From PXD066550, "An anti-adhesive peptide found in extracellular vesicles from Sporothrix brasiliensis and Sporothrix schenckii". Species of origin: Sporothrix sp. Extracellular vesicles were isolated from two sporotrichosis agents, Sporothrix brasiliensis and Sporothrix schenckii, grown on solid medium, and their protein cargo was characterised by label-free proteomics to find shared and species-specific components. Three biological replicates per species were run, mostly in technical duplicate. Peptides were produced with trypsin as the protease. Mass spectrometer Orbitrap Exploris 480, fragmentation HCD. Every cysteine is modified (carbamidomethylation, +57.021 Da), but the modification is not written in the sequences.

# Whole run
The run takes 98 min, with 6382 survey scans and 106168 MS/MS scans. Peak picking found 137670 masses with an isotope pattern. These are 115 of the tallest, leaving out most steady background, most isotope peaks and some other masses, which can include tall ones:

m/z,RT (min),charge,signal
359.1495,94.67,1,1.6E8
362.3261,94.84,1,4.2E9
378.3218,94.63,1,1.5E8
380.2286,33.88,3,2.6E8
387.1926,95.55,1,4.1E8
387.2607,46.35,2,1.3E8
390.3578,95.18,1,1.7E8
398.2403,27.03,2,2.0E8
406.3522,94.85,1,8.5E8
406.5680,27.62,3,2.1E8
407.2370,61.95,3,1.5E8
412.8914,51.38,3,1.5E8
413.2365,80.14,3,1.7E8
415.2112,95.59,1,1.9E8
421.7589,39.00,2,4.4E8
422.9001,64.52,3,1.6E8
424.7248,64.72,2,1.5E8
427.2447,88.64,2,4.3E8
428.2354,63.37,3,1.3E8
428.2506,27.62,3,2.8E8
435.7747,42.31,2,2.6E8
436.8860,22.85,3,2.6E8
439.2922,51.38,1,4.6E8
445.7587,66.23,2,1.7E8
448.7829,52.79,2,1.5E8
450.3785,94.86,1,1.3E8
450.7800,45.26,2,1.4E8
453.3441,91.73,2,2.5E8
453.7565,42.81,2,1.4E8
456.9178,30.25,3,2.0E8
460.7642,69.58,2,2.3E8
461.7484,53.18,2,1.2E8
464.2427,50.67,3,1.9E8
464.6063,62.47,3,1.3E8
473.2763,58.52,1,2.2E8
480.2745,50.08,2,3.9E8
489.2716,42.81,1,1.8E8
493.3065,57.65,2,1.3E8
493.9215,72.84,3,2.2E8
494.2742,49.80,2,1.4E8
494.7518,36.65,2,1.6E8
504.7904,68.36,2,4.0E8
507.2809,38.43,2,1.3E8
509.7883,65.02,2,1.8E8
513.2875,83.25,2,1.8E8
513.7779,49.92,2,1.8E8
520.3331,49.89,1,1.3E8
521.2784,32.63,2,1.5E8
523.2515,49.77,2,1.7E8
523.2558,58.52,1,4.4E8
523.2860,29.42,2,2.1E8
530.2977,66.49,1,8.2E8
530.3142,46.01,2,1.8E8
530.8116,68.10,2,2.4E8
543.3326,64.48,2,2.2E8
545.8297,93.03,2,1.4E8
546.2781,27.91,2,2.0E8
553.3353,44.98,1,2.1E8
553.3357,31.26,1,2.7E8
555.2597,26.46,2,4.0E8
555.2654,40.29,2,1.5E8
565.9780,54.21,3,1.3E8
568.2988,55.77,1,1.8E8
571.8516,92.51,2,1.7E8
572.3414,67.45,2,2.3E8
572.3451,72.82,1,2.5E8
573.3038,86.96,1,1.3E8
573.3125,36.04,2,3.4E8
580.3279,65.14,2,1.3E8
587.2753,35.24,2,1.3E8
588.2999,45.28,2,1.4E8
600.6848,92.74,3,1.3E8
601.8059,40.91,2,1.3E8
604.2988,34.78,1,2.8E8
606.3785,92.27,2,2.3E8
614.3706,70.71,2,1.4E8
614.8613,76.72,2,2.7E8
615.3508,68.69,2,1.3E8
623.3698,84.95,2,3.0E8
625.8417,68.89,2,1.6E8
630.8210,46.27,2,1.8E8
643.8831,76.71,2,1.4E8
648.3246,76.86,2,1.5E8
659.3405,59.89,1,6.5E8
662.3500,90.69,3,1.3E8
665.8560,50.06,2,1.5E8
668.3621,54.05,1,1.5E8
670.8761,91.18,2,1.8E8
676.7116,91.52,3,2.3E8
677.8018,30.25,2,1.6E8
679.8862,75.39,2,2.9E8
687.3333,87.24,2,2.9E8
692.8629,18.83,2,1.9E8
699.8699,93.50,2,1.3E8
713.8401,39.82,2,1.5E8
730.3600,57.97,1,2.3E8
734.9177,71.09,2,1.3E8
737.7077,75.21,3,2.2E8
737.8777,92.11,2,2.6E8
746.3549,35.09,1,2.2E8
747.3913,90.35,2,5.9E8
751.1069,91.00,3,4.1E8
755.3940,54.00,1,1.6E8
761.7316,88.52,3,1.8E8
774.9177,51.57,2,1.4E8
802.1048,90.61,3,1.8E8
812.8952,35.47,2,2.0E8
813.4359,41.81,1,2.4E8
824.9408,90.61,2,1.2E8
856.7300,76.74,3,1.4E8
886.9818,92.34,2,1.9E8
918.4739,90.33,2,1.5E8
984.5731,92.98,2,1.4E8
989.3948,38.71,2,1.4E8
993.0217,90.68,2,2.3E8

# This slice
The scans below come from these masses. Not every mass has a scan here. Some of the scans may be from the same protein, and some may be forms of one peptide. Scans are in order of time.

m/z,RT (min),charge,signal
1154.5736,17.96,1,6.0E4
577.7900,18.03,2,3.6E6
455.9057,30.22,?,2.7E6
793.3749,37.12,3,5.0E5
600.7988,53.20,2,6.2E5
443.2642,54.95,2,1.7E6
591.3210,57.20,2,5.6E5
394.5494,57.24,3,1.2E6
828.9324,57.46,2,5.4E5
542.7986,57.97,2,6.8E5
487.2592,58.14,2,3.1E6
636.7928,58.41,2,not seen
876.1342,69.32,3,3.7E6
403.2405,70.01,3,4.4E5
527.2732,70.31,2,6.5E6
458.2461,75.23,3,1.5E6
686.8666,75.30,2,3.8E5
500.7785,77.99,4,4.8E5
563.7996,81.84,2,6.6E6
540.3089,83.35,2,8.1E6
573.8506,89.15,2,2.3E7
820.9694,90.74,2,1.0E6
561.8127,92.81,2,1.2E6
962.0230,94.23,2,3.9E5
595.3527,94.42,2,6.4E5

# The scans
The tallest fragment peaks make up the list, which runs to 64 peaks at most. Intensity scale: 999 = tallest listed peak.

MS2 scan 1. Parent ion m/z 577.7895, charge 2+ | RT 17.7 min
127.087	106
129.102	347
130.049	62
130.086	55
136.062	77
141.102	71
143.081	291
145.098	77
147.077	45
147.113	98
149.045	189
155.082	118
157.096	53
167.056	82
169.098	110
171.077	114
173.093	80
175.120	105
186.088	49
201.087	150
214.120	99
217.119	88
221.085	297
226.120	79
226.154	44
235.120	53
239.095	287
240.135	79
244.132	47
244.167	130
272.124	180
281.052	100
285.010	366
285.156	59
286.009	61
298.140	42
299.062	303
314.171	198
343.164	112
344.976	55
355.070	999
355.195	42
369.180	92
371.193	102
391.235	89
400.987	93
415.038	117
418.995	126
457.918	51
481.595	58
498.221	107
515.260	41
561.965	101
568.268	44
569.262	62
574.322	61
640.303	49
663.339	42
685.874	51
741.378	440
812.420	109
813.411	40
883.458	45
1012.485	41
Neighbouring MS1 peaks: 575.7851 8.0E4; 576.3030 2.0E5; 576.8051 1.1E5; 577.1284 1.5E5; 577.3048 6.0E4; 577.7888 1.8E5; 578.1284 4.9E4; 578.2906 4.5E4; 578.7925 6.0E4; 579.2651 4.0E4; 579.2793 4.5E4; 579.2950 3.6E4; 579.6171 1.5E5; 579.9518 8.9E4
Possible peptides:
1. EAAPEAAAEAPK | probable
Protein: PH domain-containing protein (SEUCBS140593_000549, A0ABP0AQN6, Sporothrix eucalyptigena)
Ions assigned:
147.11 y1
244.17 y2
883.46 y9
201.09 b2
272.12 b3
369.18 b4
498.22 b5
569.26 b6
640.30 b7
129.10 y1-H2O
130.09 y1-NH3
226.15 y2-H2O
173.09 a2
244.13 a3

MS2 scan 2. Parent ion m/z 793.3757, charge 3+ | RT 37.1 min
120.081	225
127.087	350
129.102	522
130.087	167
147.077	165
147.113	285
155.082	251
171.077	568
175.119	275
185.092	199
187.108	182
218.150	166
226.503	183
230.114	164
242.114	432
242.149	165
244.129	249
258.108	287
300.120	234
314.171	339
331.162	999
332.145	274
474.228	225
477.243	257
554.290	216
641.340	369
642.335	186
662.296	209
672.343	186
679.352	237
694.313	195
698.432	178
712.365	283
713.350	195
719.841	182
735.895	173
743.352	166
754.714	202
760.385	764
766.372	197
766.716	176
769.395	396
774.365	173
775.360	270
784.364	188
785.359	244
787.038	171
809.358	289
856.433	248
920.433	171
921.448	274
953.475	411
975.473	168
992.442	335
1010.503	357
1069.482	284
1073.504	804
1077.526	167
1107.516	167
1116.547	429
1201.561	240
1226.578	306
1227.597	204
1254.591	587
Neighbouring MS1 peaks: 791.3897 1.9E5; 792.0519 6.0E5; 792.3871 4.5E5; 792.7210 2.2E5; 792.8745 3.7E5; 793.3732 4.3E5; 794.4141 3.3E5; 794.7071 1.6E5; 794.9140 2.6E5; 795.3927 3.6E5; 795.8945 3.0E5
Possible peptides: unidentified

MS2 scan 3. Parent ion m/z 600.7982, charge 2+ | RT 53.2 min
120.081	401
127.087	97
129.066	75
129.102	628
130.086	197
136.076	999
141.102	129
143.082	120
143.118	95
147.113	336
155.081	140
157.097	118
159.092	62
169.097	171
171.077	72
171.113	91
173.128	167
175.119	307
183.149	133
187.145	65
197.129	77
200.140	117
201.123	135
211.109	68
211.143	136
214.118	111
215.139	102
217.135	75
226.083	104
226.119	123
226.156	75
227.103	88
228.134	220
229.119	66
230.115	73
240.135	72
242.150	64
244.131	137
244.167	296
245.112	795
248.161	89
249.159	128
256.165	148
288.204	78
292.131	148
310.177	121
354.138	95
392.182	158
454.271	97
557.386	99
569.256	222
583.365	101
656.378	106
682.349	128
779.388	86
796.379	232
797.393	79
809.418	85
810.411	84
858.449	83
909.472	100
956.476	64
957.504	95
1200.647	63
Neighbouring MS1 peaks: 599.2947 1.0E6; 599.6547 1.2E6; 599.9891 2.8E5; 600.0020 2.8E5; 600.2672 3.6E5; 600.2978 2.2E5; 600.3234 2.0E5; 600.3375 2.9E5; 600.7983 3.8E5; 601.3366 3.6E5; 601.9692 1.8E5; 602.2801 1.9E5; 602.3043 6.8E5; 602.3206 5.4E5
Possible peptides:
1. GAYINIGSDYK | secure
Protein: Serine/threonine-protein phosphatase (PPT1, A0ABP0AYG8, Sporothrix eucalyptigena)
Ions assigned:
147.11 y1
310.18 y2
569.26 y5
682.35 y6
796.38 y7
909.47 y8
129.07 b2
292.13 b3
129.10 y1-H2O
130.09 y1-NH3
136.08 imm. Y

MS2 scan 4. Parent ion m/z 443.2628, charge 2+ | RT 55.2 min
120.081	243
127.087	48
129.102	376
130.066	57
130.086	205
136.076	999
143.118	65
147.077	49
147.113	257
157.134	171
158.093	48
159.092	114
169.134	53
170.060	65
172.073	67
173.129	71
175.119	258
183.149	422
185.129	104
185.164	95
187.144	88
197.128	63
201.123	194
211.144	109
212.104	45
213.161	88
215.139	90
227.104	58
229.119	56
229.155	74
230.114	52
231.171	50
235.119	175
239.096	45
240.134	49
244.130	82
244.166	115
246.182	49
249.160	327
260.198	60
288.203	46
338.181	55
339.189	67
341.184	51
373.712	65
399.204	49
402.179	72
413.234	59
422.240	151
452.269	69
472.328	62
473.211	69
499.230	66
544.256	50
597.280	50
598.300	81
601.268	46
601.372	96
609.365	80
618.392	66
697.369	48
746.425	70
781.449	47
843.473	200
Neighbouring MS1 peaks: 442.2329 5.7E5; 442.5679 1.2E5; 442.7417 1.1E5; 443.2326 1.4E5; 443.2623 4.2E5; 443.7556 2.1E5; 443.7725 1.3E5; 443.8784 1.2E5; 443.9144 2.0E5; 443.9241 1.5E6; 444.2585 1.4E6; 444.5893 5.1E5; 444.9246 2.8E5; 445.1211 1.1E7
Possible peptides:
1. NGLEAIIR | probable
Protein: Serine/threonine-protein phosphatase (PPT1, A0ABP0AYG8, Sporothrix eucalyptigena)
Ions assigned:
175.12 y1
288.20 y2
472.33 y4
601.37 y5
172.07 b2
158.09 y1-NH3

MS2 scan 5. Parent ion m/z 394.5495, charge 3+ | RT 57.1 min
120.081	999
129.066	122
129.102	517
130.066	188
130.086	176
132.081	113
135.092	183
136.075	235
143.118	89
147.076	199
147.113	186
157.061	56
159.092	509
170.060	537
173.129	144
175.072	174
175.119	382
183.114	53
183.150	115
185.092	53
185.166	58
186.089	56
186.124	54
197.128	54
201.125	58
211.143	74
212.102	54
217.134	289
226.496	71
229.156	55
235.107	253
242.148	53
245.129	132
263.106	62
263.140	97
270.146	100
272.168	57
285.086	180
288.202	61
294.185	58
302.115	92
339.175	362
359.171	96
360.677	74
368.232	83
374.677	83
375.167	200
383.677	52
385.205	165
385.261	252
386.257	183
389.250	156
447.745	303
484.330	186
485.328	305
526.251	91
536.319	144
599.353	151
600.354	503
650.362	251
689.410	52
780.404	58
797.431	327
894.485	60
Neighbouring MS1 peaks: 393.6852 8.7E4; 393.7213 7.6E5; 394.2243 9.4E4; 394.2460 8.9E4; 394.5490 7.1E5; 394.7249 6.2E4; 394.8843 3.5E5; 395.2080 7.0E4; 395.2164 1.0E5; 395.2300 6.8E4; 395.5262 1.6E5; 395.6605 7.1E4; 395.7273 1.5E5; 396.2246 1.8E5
Possible peptides:
1. SSLPFNFGGKK | secure
Protein: PH domain-containing protein (SEUCBS140593_000549, A0ABP0AQN6, Sporothrix eucalyptigena)
Ions assigned:
147.11 y1
389.25 y4
536.32 y5
650.36 y6
797.43 y7
894.49 y8
447.75 y8²⁺
175.07 b2
385.21 b4
129.10 y1-H2O
130.09 y1-NH3
780.40 y7-NH3
157.06 b2-H2O
270.15 b3-H2O
147.08 a2
359.17 int PFN
120.08 imm. F

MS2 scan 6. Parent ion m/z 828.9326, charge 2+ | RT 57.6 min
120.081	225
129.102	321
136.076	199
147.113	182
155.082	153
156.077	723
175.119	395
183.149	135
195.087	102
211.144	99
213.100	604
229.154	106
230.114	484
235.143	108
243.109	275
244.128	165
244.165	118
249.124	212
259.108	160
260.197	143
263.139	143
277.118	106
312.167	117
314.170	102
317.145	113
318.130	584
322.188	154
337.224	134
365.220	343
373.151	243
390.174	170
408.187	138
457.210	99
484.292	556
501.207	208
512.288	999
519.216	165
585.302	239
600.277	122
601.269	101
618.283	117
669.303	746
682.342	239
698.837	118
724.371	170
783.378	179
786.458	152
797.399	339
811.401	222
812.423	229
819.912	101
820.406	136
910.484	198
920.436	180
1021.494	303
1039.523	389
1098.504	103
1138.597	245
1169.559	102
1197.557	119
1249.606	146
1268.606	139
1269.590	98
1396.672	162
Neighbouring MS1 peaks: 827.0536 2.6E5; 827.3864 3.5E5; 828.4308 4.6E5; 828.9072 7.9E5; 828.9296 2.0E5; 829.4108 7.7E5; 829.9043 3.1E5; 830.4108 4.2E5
Possible peptides:
1. APTAADRDNWVAQIK picked at isotope +1 | uncertain
Protein: PH domain-containing protein (SEUCBS140593_000549, A0ABP0AQN6, Sporothrix eucalyptigena), if the peptide is right
Ions assigned:
147.11 y1
260.20 y2
1098.50 b10
1197.56 b11
1268.61 b12
1396.67 b13
698.84 b13²⁺
129.10 y1-H2O
819.91 prec-NH3²⁺
820.41 prec-NH3²⁺+i

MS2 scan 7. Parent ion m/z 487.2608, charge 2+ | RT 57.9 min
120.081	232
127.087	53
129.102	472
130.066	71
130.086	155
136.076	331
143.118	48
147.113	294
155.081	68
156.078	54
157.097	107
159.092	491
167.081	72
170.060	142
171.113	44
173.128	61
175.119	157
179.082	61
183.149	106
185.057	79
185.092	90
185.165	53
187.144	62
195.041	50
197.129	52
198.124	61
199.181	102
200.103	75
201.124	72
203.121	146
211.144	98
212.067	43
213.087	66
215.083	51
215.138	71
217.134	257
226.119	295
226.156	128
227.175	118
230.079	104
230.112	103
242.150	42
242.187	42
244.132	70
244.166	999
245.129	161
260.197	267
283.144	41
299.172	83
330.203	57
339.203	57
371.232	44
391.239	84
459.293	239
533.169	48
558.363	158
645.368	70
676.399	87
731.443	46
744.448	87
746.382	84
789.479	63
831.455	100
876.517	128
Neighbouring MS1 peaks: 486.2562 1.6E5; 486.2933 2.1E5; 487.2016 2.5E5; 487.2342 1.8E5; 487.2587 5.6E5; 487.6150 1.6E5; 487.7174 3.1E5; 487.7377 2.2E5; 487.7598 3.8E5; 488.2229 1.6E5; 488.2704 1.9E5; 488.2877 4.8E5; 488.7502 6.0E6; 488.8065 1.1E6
Possible peptides:
1. DNWVAQIK | secure
Protein: PH domain-containing protein (SEUCBS140593_000549, A0ABP0AQN6, Sporothrix eucalyptigena)
Ions assigned:
147.11 y1
260.20 y2
459.29 y4
558.36 y5
744.45 y6
230.08 b2
129.10 y1-H2O
130.09 y1-NH3
242.19 y2-H2O
371.23 y3-NH3
212.07 b2-H2O
299.17 int VAQ
159.09 imm. W

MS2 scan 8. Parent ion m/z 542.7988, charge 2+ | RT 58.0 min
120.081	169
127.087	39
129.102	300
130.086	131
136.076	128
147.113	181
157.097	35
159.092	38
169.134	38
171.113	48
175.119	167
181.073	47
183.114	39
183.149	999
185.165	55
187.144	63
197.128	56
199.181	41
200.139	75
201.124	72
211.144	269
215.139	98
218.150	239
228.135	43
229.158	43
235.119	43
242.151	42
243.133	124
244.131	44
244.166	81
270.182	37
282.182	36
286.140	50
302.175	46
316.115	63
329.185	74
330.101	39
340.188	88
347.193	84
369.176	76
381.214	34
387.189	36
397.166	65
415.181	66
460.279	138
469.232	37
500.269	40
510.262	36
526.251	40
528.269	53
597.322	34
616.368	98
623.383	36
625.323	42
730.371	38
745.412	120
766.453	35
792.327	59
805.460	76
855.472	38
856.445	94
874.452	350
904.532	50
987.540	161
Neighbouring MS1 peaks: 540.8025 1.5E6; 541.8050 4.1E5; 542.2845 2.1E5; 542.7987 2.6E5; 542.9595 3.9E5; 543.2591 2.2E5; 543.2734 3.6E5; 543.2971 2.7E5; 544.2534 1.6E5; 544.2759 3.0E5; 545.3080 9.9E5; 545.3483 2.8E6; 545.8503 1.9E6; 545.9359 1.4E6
Possible peptides:
1. PIEEGVLEAK | secure
Protein: PH domain-containing protein (SEUCBS140593_000549, A0ABP0AQN6, Sporothrix eucalyptigena)
Ions assigned:
147.11 y1
218.15 y2
347.19 y3
460.28 y4
616.37 y6
745.41 y7
874.45 y8
987.54 y9
211.14 b2
340.19 b3
469.23 b4
526.25 b5
625.32 b6
129.10 y1-H2O
130.09 y1-NH3
200.14 y2-H2O
201.12 y2-NH3
329.19 y3-H2O
856.45 y8-H2O
183.15 a2
597.32 a6
157.10 int GV
215.14 int IE-CO
243.13 int IE
270.18 int GVL
286.14 int EGV
316.12 int EEG
415.18 int EEGV

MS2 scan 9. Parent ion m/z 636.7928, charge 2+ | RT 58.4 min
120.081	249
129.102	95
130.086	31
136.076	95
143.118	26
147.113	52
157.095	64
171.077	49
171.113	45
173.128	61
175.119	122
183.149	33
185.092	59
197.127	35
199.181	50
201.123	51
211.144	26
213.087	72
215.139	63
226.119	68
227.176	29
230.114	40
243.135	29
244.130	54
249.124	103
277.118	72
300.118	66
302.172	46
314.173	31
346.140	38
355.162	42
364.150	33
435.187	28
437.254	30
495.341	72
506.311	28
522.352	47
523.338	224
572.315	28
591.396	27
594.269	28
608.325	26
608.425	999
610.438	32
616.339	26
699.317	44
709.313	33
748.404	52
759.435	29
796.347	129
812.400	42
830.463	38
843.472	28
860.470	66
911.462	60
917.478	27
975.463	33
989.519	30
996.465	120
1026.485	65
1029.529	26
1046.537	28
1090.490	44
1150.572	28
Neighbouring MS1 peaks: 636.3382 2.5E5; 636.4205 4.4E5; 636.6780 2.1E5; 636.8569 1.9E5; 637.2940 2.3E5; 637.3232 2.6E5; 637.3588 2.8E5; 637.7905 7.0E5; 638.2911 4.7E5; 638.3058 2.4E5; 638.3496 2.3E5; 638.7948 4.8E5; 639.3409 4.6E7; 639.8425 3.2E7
Possible peptides:
1. FESISFEEER | secure
Protein: Ribosomal RNA-processing protein 7 (SEUCBS140593_004723, A0ABP0BQP0, Sporothrix eucalyptigena)
Ions assigned:
175.12 y1
709.31 y5
355.16 y5²⁺
796.35 y6
996.47 y8
277.12 b2
364.15 b3
346.14 b3-H2O
249.12 a2
120.08 imm. F
Likely interfering peptide: SPDYIM(+15.99)DVYR, charge 2, m/z 637.79; its peaks: b2 185.09, b3 300.12, y3 437.25, y5 699.32, y6 812.40, y7 975.46, y8 1090.49

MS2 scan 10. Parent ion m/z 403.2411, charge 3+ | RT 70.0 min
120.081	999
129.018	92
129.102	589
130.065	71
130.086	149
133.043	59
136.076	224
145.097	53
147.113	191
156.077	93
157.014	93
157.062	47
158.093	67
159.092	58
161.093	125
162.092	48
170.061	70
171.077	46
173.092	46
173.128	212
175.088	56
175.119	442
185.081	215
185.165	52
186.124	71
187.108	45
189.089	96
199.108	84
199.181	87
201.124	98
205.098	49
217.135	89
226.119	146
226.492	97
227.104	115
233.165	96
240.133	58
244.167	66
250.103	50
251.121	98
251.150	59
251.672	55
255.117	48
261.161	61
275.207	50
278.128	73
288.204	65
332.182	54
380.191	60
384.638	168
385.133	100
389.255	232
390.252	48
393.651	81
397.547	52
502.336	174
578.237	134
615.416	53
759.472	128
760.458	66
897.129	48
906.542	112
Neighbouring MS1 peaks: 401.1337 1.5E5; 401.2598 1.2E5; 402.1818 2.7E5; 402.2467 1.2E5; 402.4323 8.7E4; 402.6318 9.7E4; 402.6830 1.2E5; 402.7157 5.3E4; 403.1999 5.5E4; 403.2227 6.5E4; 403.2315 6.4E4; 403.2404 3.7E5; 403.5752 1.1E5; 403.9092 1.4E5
Possible peptides:
1. TSIFGSLIGGKK | favoured
2. TSIFGSLLGGKK | outside chance
These differ only by I and L, which have the same mass.
Protein: PH domain-containing protein (SEUCBS140593_000549, A0ABP0AQN6, Sporothrix eucalyptigena)
Ions assigned, assuming the first:
147.11 y1
275.21 y2
389.26 y4
502.34 y5
251.67 y5²⁺
615.42 y6
759.47 y8
906.54 y9
189.09 b2
129.10 y1-H2O
130.09 y1-NH3
171.08 b2-H2O
161.09 a2
120.08 imm. F

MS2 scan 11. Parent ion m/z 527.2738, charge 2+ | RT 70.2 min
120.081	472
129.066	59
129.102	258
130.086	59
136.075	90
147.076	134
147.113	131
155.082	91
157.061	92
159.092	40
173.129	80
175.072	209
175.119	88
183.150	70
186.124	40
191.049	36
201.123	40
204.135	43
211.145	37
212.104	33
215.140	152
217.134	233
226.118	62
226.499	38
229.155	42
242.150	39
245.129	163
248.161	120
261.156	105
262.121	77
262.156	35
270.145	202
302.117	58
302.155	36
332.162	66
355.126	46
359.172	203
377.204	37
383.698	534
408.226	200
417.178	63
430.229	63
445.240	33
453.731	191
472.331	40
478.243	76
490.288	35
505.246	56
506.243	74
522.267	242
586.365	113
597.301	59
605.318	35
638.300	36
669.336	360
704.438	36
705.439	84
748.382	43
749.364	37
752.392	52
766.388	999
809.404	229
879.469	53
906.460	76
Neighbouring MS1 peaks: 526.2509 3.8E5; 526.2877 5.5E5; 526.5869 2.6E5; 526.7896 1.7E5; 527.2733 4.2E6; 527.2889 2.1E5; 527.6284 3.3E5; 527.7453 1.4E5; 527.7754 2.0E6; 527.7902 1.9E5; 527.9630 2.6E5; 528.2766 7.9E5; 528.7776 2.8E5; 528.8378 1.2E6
Relative to scan 5, this peptide measures about 128.09 Da lighter. The peaks in common include scan 5's b2 and y1. Shifted by that mass: scan 5's y4 to 261.16 (y3 here), y5 to 408.23 (y4 here), y6 to 522.27 (y5 here), y7 to 669.34 (y6 here), y8 to 766.39 (y7 here).
Possible peptides:
1. SSLPFNFGGK | secure
Protein: PH domain-containing protein (SEUCBS140593_000549, A0ABP0AQN6, Sporothrix eucalyptigena)
Ions assigned:
147.11 y1
204.14 y2
261.16 y3
408.23 y4
522.27 y5
669.34 y6
766.39 y7
383.70 y7²⁺
879.47 y8
175.07 b2
129.10 y1-H2O
130.09 y1-NH3
186.12 y2-H2O
505.25 y5-NH3
749.36 y7-NH3
157.06 b2-H2O
270.15 b3-H2O
147.08 a2
173.13 int SL-CO
183.15 int LP-CO
201.12 int SL
211.15 int LP
217.13 int PF-CO
245.13 int PF
262.12 int FN
359.17 int PFN
506.24 int PFNF
120.08 imm. F

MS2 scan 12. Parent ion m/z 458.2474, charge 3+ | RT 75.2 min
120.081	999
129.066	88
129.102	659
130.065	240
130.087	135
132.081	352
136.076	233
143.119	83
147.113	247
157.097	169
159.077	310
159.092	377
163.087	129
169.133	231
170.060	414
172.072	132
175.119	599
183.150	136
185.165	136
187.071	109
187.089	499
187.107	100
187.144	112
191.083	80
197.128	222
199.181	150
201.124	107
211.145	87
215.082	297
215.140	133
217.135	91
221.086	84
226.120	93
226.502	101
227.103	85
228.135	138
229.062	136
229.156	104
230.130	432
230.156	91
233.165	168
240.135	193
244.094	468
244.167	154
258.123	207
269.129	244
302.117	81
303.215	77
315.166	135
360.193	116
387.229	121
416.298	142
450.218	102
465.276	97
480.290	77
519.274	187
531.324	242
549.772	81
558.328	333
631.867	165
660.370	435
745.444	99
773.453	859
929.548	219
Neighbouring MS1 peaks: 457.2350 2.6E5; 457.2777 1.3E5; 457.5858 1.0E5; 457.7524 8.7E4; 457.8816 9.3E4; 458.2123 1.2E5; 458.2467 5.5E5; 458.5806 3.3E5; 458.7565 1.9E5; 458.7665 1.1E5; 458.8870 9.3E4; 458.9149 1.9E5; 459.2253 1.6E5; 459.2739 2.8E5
Possible peptides:
1. AWDAGVLEDLKR | secure
Protein: Sorting nexin MVP1 (MVP1, A0ABP0CJI0, Sporothrix eucalyptigena)
Ions assigned:
175.12 y1
303.22 y2
416.30 y3
531.32 y4
660.37 y5
773.45 y6
387.23 y6²⁺
929.55 y8
465.28 y8²⁺
258.12 b2
230.13 a2
228.14 int AGV
244.09 int DAG
159.09 imm. W

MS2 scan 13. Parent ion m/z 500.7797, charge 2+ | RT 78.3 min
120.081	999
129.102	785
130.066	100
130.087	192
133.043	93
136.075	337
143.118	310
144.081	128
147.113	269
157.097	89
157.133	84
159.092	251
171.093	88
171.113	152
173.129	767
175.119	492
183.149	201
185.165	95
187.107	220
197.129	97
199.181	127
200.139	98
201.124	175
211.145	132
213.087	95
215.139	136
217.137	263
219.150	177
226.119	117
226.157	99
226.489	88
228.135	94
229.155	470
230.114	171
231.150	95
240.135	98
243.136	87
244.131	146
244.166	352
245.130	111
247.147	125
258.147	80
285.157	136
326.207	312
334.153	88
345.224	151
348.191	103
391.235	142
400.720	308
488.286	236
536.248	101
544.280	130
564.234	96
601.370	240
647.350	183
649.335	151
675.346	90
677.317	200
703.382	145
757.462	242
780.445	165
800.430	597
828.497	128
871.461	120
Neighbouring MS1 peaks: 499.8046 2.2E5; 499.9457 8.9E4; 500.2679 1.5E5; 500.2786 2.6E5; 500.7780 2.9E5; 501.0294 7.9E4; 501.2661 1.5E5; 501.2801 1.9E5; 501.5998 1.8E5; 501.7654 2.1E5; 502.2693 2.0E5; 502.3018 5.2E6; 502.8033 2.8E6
Possible peptides:
1. KFFWFPK picked at isotope +1 | uncertain
Protein: PH domain-containing protein (SEUCBS140593_000549, A0ABP0AQN6, Sporothrix eucalyptigena), if the peptide is right
Ions assigned:
147.11 y1
244.17 y2
391.24 y3
871.46 y6
129.10 y1-H2O
130.09 y1-NH3
226.16 y2-H2O
120.08 imm. F
159.09 imm. W

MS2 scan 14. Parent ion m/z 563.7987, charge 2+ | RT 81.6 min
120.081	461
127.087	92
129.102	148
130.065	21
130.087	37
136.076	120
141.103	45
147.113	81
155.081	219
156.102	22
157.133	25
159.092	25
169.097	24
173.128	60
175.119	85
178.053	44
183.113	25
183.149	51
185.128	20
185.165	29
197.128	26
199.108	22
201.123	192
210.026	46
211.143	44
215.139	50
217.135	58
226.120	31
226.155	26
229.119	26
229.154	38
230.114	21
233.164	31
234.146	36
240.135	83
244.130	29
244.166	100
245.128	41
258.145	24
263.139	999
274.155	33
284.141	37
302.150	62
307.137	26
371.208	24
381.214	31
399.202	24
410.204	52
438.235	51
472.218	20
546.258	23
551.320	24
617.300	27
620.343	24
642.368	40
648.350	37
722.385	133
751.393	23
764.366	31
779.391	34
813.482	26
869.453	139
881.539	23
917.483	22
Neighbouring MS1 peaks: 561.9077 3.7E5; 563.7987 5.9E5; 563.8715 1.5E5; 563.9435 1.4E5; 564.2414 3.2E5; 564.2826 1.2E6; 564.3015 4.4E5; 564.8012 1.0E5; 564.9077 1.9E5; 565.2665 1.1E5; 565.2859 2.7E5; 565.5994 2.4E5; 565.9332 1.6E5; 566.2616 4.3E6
Possible peptides:
1. GSIFGNLGFSK | secure
Protein: PH domain-containing protein (SEUCBS140593_000549, A0ABP0AQN6, Sporothrix eucalyptigena)
Ions assigned:
147.11 y1
234.15 y2
381.21 y3
438.24 y4
551.32 y5
722.39 y7
869.45 y8
258.15 b3
129.10 y1-H2O
130.09 y1-NH3
240.14 b3-H2O
120.08 imm. F

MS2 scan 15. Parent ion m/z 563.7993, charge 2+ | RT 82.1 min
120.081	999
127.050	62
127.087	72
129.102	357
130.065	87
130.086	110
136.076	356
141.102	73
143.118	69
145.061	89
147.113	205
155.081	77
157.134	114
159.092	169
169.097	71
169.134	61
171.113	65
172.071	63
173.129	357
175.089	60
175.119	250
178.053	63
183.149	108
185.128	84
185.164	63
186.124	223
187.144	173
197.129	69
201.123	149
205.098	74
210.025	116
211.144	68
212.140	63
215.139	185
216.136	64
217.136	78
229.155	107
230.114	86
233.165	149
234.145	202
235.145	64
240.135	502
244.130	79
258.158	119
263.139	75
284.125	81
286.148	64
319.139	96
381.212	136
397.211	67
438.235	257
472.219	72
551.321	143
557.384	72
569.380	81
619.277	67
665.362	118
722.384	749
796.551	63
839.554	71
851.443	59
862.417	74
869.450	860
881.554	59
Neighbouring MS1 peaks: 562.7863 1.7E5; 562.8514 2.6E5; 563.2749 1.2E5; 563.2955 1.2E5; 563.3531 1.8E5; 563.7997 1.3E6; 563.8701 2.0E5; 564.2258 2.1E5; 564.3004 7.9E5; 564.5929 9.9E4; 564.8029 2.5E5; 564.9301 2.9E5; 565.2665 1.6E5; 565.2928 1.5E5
The same precursor as scan 14. Shared peaks include that scan's y1, y2, y3, y4, y5, y7 and y8.
Possible peptides:
1. GSIFGNLGFSK | secure
Protein: PH domain-containing protein (SEUCBS140593_000549, A0ABP0AQN6, Sporothrix eucalyptigena)
Ions assigned:
147.11 y1
234.15 y2
381.21 y3
438.24 y4
551.32 y5
665.36 y6
722.38 y7
869.45 y8
145.06 b2
129.10 y1-H2O
130.09 y1-NH3
216.14 y2-H2O
851.44 y8-H2O
127.05 b2-H2O
240.14 b3-H2O
143.12 int LG-CO
171.11 int LG
172.07 int GN
173.13 int SI-CO
201.12 int SI
205.10 int FG
319.14 int FGN
120.08 imm. F

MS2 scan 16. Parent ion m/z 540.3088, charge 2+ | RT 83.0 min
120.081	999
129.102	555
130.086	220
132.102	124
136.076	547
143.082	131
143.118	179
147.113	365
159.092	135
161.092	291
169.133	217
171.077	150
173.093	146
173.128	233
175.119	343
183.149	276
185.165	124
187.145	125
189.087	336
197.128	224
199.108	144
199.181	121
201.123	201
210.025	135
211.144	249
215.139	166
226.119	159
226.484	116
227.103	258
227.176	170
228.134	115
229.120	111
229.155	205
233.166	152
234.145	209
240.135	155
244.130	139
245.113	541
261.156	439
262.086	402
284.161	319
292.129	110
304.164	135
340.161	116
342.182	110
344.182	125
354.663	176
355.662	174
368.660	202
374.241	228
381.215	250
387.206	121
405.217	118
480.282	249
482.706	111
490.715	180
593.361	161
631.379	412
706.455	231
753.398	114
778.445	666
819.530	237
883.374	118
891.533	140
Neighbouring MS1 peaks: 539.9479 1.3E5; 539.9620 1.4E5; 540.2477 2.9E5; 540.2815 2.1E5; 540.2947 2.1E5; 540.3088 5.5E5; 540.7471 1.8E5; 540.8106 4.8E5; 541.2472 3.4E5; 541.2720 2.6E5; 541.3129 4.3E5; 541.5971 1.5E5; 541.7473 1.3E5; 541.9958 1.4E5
Possible peptides:
1. TSIFGSLIGGK | favoured
2. TSIFGSLLGGK | outside chance
These differ only by I and L, which have the same mass.
Protein: PH domain-containing protein (SEUCBS140593_000549, A0ABP0AQN6, Sporothrix eucalyptigena)
Ions assigned, assuming the first:
147.11 y1
261.16 y3
374.24 y4
631.38 y7
778.45 y8
891.53 y9
189.09 b2
129.10 y1-H2O
130.09 y1-NH3
244.13 y3-NH3
381.22 y8-NH3²⁺
171.08 b2-H2O
284.16 b3-H2O
161.09 a2
228.13 int IGG
292.13 int FGS
405.22 int SIFG
120.08 imm. F

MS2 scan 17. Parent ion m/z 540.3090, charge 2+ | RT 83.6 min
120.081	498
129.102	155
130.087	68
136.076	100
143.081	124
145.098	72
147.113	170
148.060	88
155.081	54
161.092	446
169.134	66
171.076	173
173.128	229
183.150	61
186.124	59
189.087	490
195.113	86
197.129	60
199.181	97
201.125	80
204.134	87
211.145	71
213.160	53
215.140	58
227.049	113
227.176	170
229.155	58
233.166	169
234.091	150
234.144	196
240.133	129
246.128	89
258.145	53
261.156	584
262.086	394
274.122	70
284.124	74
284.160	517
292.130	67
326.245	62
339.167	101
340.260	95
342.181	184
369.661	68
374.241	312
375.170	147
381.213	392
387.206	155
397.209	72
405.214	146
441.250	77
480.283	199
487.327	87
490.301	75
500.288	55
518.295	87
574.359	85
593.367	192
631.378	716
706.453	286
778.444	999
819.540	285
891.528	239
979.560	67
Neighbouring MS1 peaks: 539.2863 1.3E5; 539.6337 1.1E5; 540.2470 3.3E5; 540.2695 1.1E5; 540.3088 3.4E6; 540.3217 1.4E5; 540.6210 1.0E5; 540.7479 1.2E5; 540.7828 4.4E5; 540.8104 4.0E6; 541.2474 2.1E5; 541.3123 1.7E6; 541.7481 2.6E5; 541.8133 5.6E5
Possible peptides:
1. TSIFGSLIGGK | favoured
2. TSIFGSLLGGK | outside chance
These differ only by I and L, which have the same mass.
Protein: PH domain-containing protein (SEUCBS140593_000549, A0ABP0AQN6, Sporothrix eucalyptigena)
Ions assigned, assuming the first:
147.11 y1
204.13 y2
261.16 y3
374.24 y4
487.33 y5
574.36 y6
631.38 y7
778.44 y8
891.53 y9
189.09 b2
129.10 y1-H2O
130.09 y1-NH3
186.12 y2-H2O
381.21 y8-NH3²⁺
171.08 b2-H2O
284.16 b3-H2O
161.09 a2
173.13 int SI-CO
199.18 int LI-CO
201.13 int SI
227.18 int LI
240.13 int GSL-H2O
258.15 int GSL
292.13 int FGS
405.21 int SIFG
120.08 imm. F

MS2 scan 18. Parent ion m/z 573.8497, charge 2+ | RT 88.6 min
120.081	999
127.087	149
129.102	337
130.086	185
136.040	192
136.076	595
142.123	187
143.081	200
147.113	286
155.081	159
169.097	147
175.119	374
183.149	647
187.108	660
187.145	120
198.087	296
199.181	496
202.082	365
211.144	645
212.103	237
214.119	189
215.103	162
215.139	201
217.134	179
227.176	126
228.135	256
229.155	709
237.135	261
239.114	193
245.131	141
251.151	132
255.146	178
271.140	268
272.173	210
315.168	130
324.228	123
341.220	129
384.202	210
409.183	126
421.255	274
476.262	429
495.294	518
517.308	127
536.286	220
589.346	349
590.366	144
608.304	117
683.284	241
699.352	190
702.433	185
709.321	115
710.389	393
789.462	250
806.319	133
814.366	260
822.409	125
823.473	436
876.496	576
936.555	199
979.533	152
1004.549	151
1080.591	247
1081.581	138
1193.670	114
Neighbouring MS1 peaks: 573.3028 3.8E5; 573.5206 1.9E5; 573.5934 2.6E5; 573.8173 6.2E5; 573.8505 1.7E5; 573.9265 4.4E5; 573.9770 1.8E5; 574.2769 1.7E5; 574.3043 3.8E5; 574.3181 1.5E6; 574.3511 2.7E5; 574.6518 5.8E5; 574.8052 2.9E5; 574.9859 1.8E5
Possible peptides:
1. IPIIGPYFVK | secure
Protein: Uncharacterized protein (SEPCBS119000_001126, A0ABP0D996, Sporothrix epigloea)
Ions assigned:
147.11 y1
710.39 y6
823.47 y7
936.56 y8
517.31 y9²⁺
211.14 b2
324.23 b3
129.10 y1-H2O
130.09 y1-NH3
229.16 y2-NH3
183.15 a2
120.08 imm. F
136.08 imm. Y

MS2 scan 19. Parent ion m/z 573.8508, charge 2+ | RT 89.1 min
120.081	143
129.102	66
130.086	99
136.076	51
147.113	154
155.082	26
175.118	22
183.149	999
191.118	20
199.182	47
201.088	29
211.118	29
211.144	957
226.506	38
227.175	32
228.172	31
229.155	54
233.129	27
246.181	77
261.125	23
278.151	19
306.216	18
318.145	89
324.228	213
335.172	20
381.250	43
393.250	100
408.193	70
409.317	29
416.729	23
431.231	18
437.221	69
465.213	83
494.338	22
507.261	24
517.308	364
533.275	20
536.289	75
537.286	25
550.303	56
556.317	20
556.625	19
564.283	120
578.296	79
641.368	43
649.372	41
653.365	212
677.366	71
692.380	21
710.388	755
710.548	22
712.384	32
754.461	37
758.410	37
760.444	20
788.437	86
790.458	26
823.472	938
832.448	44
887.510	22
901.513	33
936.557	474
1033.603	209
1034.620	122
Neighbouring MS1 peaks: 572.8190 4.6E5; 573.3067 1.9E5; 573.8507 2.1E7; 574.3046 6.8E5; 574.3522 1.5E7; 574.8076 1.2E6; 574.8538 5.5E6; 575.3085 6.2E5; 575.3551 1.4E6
Same precursor as scan 18. The peaks in common include that scan's b2, b3, y1, y6, y7, y8 and y9²⁺.
Possible peptides:
1. IPIIGPYFVK | secure
Protein: Uncharacterized protein (SEPCBS119000_001126, A0ABP0D996, Sporothrix epigloea)
Ions assigned:
147.11 y1
246.18 y2
393.25 y3
556.32 y4
653.37 y5
710.39 y6
823.47 y7
936.56 y8
1033.60 y9
517.31 y9²⁺
211.14 b2
324.23 b3
494.34 b5
901.51 b8
129.10 y1-H2O
130.09 y1-NH3
228.17 y2-H2O
229.16 y2-NH3
306.22 b3-H2O
183.15 a2
155.08 int GP
199.18 int II-CO
227.18 int II
233.13 int PY-CO
261.13 int PY
318.15 int GPY
381.25 int PIIG
408.19 int PYF
431.23 int IGPY
465.21 int GPYF
507.26 int PYFV
641.37 int PIIGPY
120.08 imm. F
136.08 imm. Y

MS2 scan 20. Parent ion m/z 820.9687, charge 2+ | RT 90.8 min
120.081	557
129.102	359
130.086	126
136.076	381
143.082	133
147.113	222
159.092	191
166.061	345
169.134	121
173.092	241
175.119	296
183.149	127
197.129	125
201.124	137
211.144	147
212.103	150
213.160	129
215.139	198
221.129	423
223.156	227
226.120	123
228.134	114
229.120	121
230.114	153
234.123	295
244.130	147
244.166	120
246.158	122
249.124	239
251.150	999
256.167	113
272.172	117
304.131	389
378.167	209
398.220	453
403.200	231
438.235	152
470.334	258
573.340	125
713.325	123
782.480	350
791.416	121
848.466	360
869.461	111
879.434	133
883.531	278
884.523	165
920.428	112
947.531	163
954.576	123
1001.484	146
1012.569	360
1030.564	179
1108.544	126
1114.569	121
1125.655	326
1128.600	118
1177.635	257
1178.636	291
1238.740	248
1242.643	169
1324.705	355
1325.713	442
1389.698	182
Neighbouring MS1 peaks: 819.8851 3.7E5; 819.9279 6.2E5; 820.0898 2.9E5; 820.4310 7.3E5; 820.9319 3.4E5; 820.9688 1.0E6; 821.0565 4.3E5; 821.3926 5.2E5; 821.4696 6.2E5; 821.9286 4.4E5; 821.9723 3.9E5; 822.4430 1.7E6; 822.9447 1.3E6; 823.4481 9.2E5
Possible peptides:
1. TAMVLLETPTNPLIK | secure
Protein: cysteine-S-conjugate beta-lyase (STR3, A0ABP0DSK8, Sporothrix epigloea)
Ions assigned:
147.11 y1
470.33 y4
782.48 y7
883.53 y8
1012.57 y9
1125.66 y10
1238.74 y11
173.09 b2
304.13 b3
403.20 b4
129.10 y1-H2O
130.09 y1-NH3

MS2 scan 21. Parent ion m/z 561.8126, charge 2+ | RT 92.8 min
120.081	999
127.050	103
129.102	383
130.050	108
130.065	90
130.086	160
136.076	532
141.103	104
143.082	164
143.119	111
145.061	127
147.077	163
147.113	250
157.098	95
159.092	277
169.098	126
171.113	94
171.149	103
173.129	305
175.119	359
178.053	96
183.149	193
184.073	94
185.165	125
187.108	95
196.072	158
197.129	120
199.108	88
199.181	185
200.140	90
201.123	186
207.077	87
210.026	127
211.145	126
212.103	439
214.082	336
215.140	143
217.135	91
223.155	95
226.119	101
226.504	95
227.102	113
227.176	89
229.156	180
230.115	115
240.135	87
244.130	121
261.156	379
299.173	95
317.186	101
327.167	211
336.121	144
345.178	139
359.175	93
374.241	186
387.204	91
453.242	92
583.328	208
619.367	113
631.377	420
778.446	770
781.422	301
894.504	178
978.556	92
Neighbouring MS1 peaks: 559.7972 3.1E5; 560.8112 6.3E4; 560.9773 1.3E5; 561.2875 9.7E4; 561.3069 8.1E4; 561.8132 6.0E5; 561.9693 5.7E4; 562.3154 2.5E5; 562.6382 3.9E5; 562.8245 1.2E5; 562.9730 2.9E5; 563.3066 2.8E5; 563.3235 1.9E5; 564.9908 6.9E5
Possible peptides:
1. (+43.01)-TSIFGSLIGGK | uncertain
2. (+43.01)-TSIFGSLLGGK | outside chance
These differ only by I and L, which have the same mass.
Protein: PH domain-containing protein (SEUCBS140593_000549, A0ABP0AQN6, Sporothrix eucalyptigena)
Ions assigned, assuming the first:
147.11 y1
261.16 y3
374.24 y4
631.38 y7
778.45 y8
978.56 y10
145.06 b1
345.18 b3
129.10 y1-H2O
130.09 y1-NH3
187.11 y2-NH3
244.13 y3-NH3
214.08 b2-H2O
327.17 b3-H2O
317.19 a3
120.08 imm. F

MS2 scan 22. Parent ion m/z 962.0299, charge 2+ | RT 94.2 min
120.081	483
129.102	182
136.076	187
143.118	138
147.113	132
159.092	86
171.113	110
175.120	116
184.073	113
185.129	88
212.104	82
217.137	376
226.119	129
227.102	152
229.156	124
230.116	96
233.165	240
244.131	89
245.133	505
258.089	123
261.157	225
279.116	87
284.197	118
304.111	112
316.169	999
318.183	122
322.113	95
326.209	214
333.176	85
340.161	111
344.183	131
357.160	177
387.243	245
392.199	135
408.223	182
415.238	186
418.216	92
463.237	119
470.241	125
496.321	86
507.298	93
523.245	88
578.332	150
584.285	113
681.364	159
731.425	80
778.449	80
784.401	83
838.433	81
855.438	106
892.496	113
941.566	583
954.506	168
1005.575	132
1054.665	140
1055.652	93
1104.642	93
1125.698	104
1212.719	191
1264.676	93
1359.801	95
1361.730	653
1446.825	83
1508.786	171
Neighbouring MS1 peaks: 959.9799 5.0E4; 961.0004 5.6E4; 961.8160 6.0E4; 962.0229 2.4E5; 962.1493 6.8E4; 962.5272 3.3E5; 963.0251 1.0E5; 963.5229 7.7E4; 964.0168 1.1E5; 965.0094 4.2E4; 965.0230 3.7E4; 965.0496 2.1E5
Possible peptides: unidentified

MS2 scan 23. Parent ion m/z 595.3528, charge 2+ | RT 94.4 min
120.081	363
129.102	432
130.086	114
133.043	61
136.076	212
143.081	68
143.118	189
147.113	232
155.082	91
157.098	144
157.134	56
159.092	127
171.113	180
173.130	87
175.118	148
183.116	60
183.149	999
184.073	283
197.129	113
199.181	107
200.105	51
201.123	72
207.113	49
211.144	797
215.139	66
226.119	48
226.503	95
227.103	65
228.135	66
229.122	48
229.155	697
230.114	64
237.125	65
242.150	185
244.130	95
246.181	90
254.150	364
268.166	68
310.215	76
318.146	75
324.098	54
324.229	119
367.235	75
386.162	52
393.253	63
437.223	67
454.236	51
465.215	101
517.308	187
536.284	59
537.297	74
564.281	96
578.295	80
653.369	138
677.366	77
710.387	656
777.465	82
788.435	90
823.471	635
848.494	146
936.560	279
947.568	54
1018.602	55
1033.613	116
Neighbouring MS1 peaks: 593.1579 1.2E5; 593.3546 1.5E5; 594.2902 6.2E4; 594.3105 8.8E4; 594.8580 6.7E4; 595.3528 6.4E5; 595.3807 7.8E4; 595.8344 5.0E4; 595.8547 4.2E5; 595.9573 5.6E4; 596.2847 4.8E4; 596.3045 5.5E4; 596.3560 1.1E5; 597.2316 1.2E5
Relative to scan 19, the neutral mass is about 43.00 Da heavier. Shared peaks include scan 19's y2, y3, y5, y6, y7, y8, y9 and y9²⁺. Shifted by that mass: scan 19's b2 to 254.15, b3 to 367.24.
Possible peptides:
1. (+43.01)-IPIIGPYFVK | favoured
Protein: Uncharacterized protein (SEPCBS119000_001126, A0ABP0D996, Sporothrix epigloea), if the peptide is right
Ions assigned:
147.11 y1
246.18 y2
393.25 y3
653.37 y5
710.39 y6
823.47 y7
936.56 y8
1033.61 y9
517.31 y9²⁺
157.10 b1
254.15 b2
367.24 b3
130.09 y1-NH3
229.16 y2-NH3
129.10 a1
143.12 int IG-CO
155.08 int GP
171.11 int IG
183.15 int PI-CO
211.14 int PI
268.17 int IGP
318.15 int GPY
324.23 int PII
465.22 int GPYF
120.08 imm. F
136.08 imm. Y

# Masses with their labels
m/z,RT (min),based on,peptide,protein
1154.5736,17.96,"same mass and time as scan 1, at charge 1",EAAPEAAAEAPK,PH domain-containing protein (A0ABP0AQN6)
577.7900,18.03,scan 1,EAAPEAAAEAPK,PH domain-containing protein (A0ABP0AQN6)
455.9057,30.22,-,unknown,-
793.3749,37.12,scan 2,unknown,-
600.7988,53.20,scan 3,GAYINIGSDYK,PPT1
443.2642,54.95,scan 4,NGLEAIIR,PPT1
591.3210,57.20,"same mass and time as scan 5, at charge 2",SSLPFNFGGKK,PH domain-containing protein (A0ABP0AQN6)
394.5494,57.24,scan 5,SSLPFNFGGKK,PH domain-containing protein (A0ABP0AQN6)
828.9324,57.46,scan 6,APTAADRDNWVAQIK picked at isotope +1 (only a guess),"PH domain-containing protein (A0ABP0AQN6), if the peptide is right"
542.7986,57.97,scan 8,PIEEGVLEAK,PH domain-containing protein (A0ABP0AQN6)
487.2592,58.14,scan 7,DNWVAQIK,PH domain-containing protein (A0ABP0AQN6)
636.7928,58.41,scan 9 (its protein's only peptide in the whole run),FESISFEEER,Ribosomal RNA-processing protein 7 (A0ABP0BQP0) (rests on one peptide)
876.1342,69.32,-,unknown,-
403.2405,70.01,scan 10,TSIFGSLIGGKK (I or L uncertain),PH domain-containing protein (A0ABP0AQN6)
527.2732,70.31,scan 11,SSLPFNFGGK,PH domain-containing protein (A0ABP0AQN6)
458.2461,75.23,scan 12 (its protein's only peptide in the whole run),AWDAGVLEDLKR,MVP1 (rests on one peptide)
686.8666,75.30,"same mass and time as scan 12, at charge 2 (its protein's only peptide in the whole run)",AWDAGVLEDLKR,MVP1 (rests on one peptide)
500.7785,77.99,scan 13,KFFWFPK picked at isotope +1 (uncertain),"PH domain-containing protein (A0ABP0AQN6), if the peptide is right"
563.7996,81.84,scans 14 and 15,GSIFGNLGFSK,PH domain-containing protein (A0ABP0AQN6)
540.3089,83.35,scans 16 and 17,TSIFGSLIGGK (I or L uncertain),PH domain-containing protein (A0ABP0AQN6)
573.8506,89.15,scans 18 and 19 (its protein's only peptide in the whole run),IPIIGPYFVK,Uncharacterized protein (A0ABP0D996) (rests on one peptide)
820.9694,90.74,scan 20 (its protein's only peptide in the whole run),TAMVLLETPTNPLIK,STR3 (rests on one peptide)
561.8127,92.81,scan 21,(+43.01)-TSIFGSLIGGK (I or L uncertain),PH domain-containing protein (A0ABP0AQN6)
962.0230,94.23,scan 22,unknown,-
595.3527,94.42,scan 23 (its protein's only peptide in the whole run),(+43.01)-IPIIGPYFVK (uncertain),"Uncharacterized protein (A0ABP0D996), if the peptide is right (rests on one peptide)"

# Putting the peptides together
- Scans 1, 5, 7, 8, 10, 11, 14, 15, 16, 17 and 21: 8 peptides of PH domain-containing protein (SEUCBS140593_000549, A0ABP0AQN6, Sporothrix eucalyptigena). These scans cover residues 68-77, 182-189, 244-255, 278-289, 364-374 and 452-462 of its 559 residues. Scans 6 and 13 may belong here too.
- Scans 3 and 4: 2 peptides of Serine/threonine-protein phosphatase (PPT1, A0ABP0AYG8, Sporothrix eucalyptigena). These scans cover residues 398-405 and 439-449 of its 478 residues.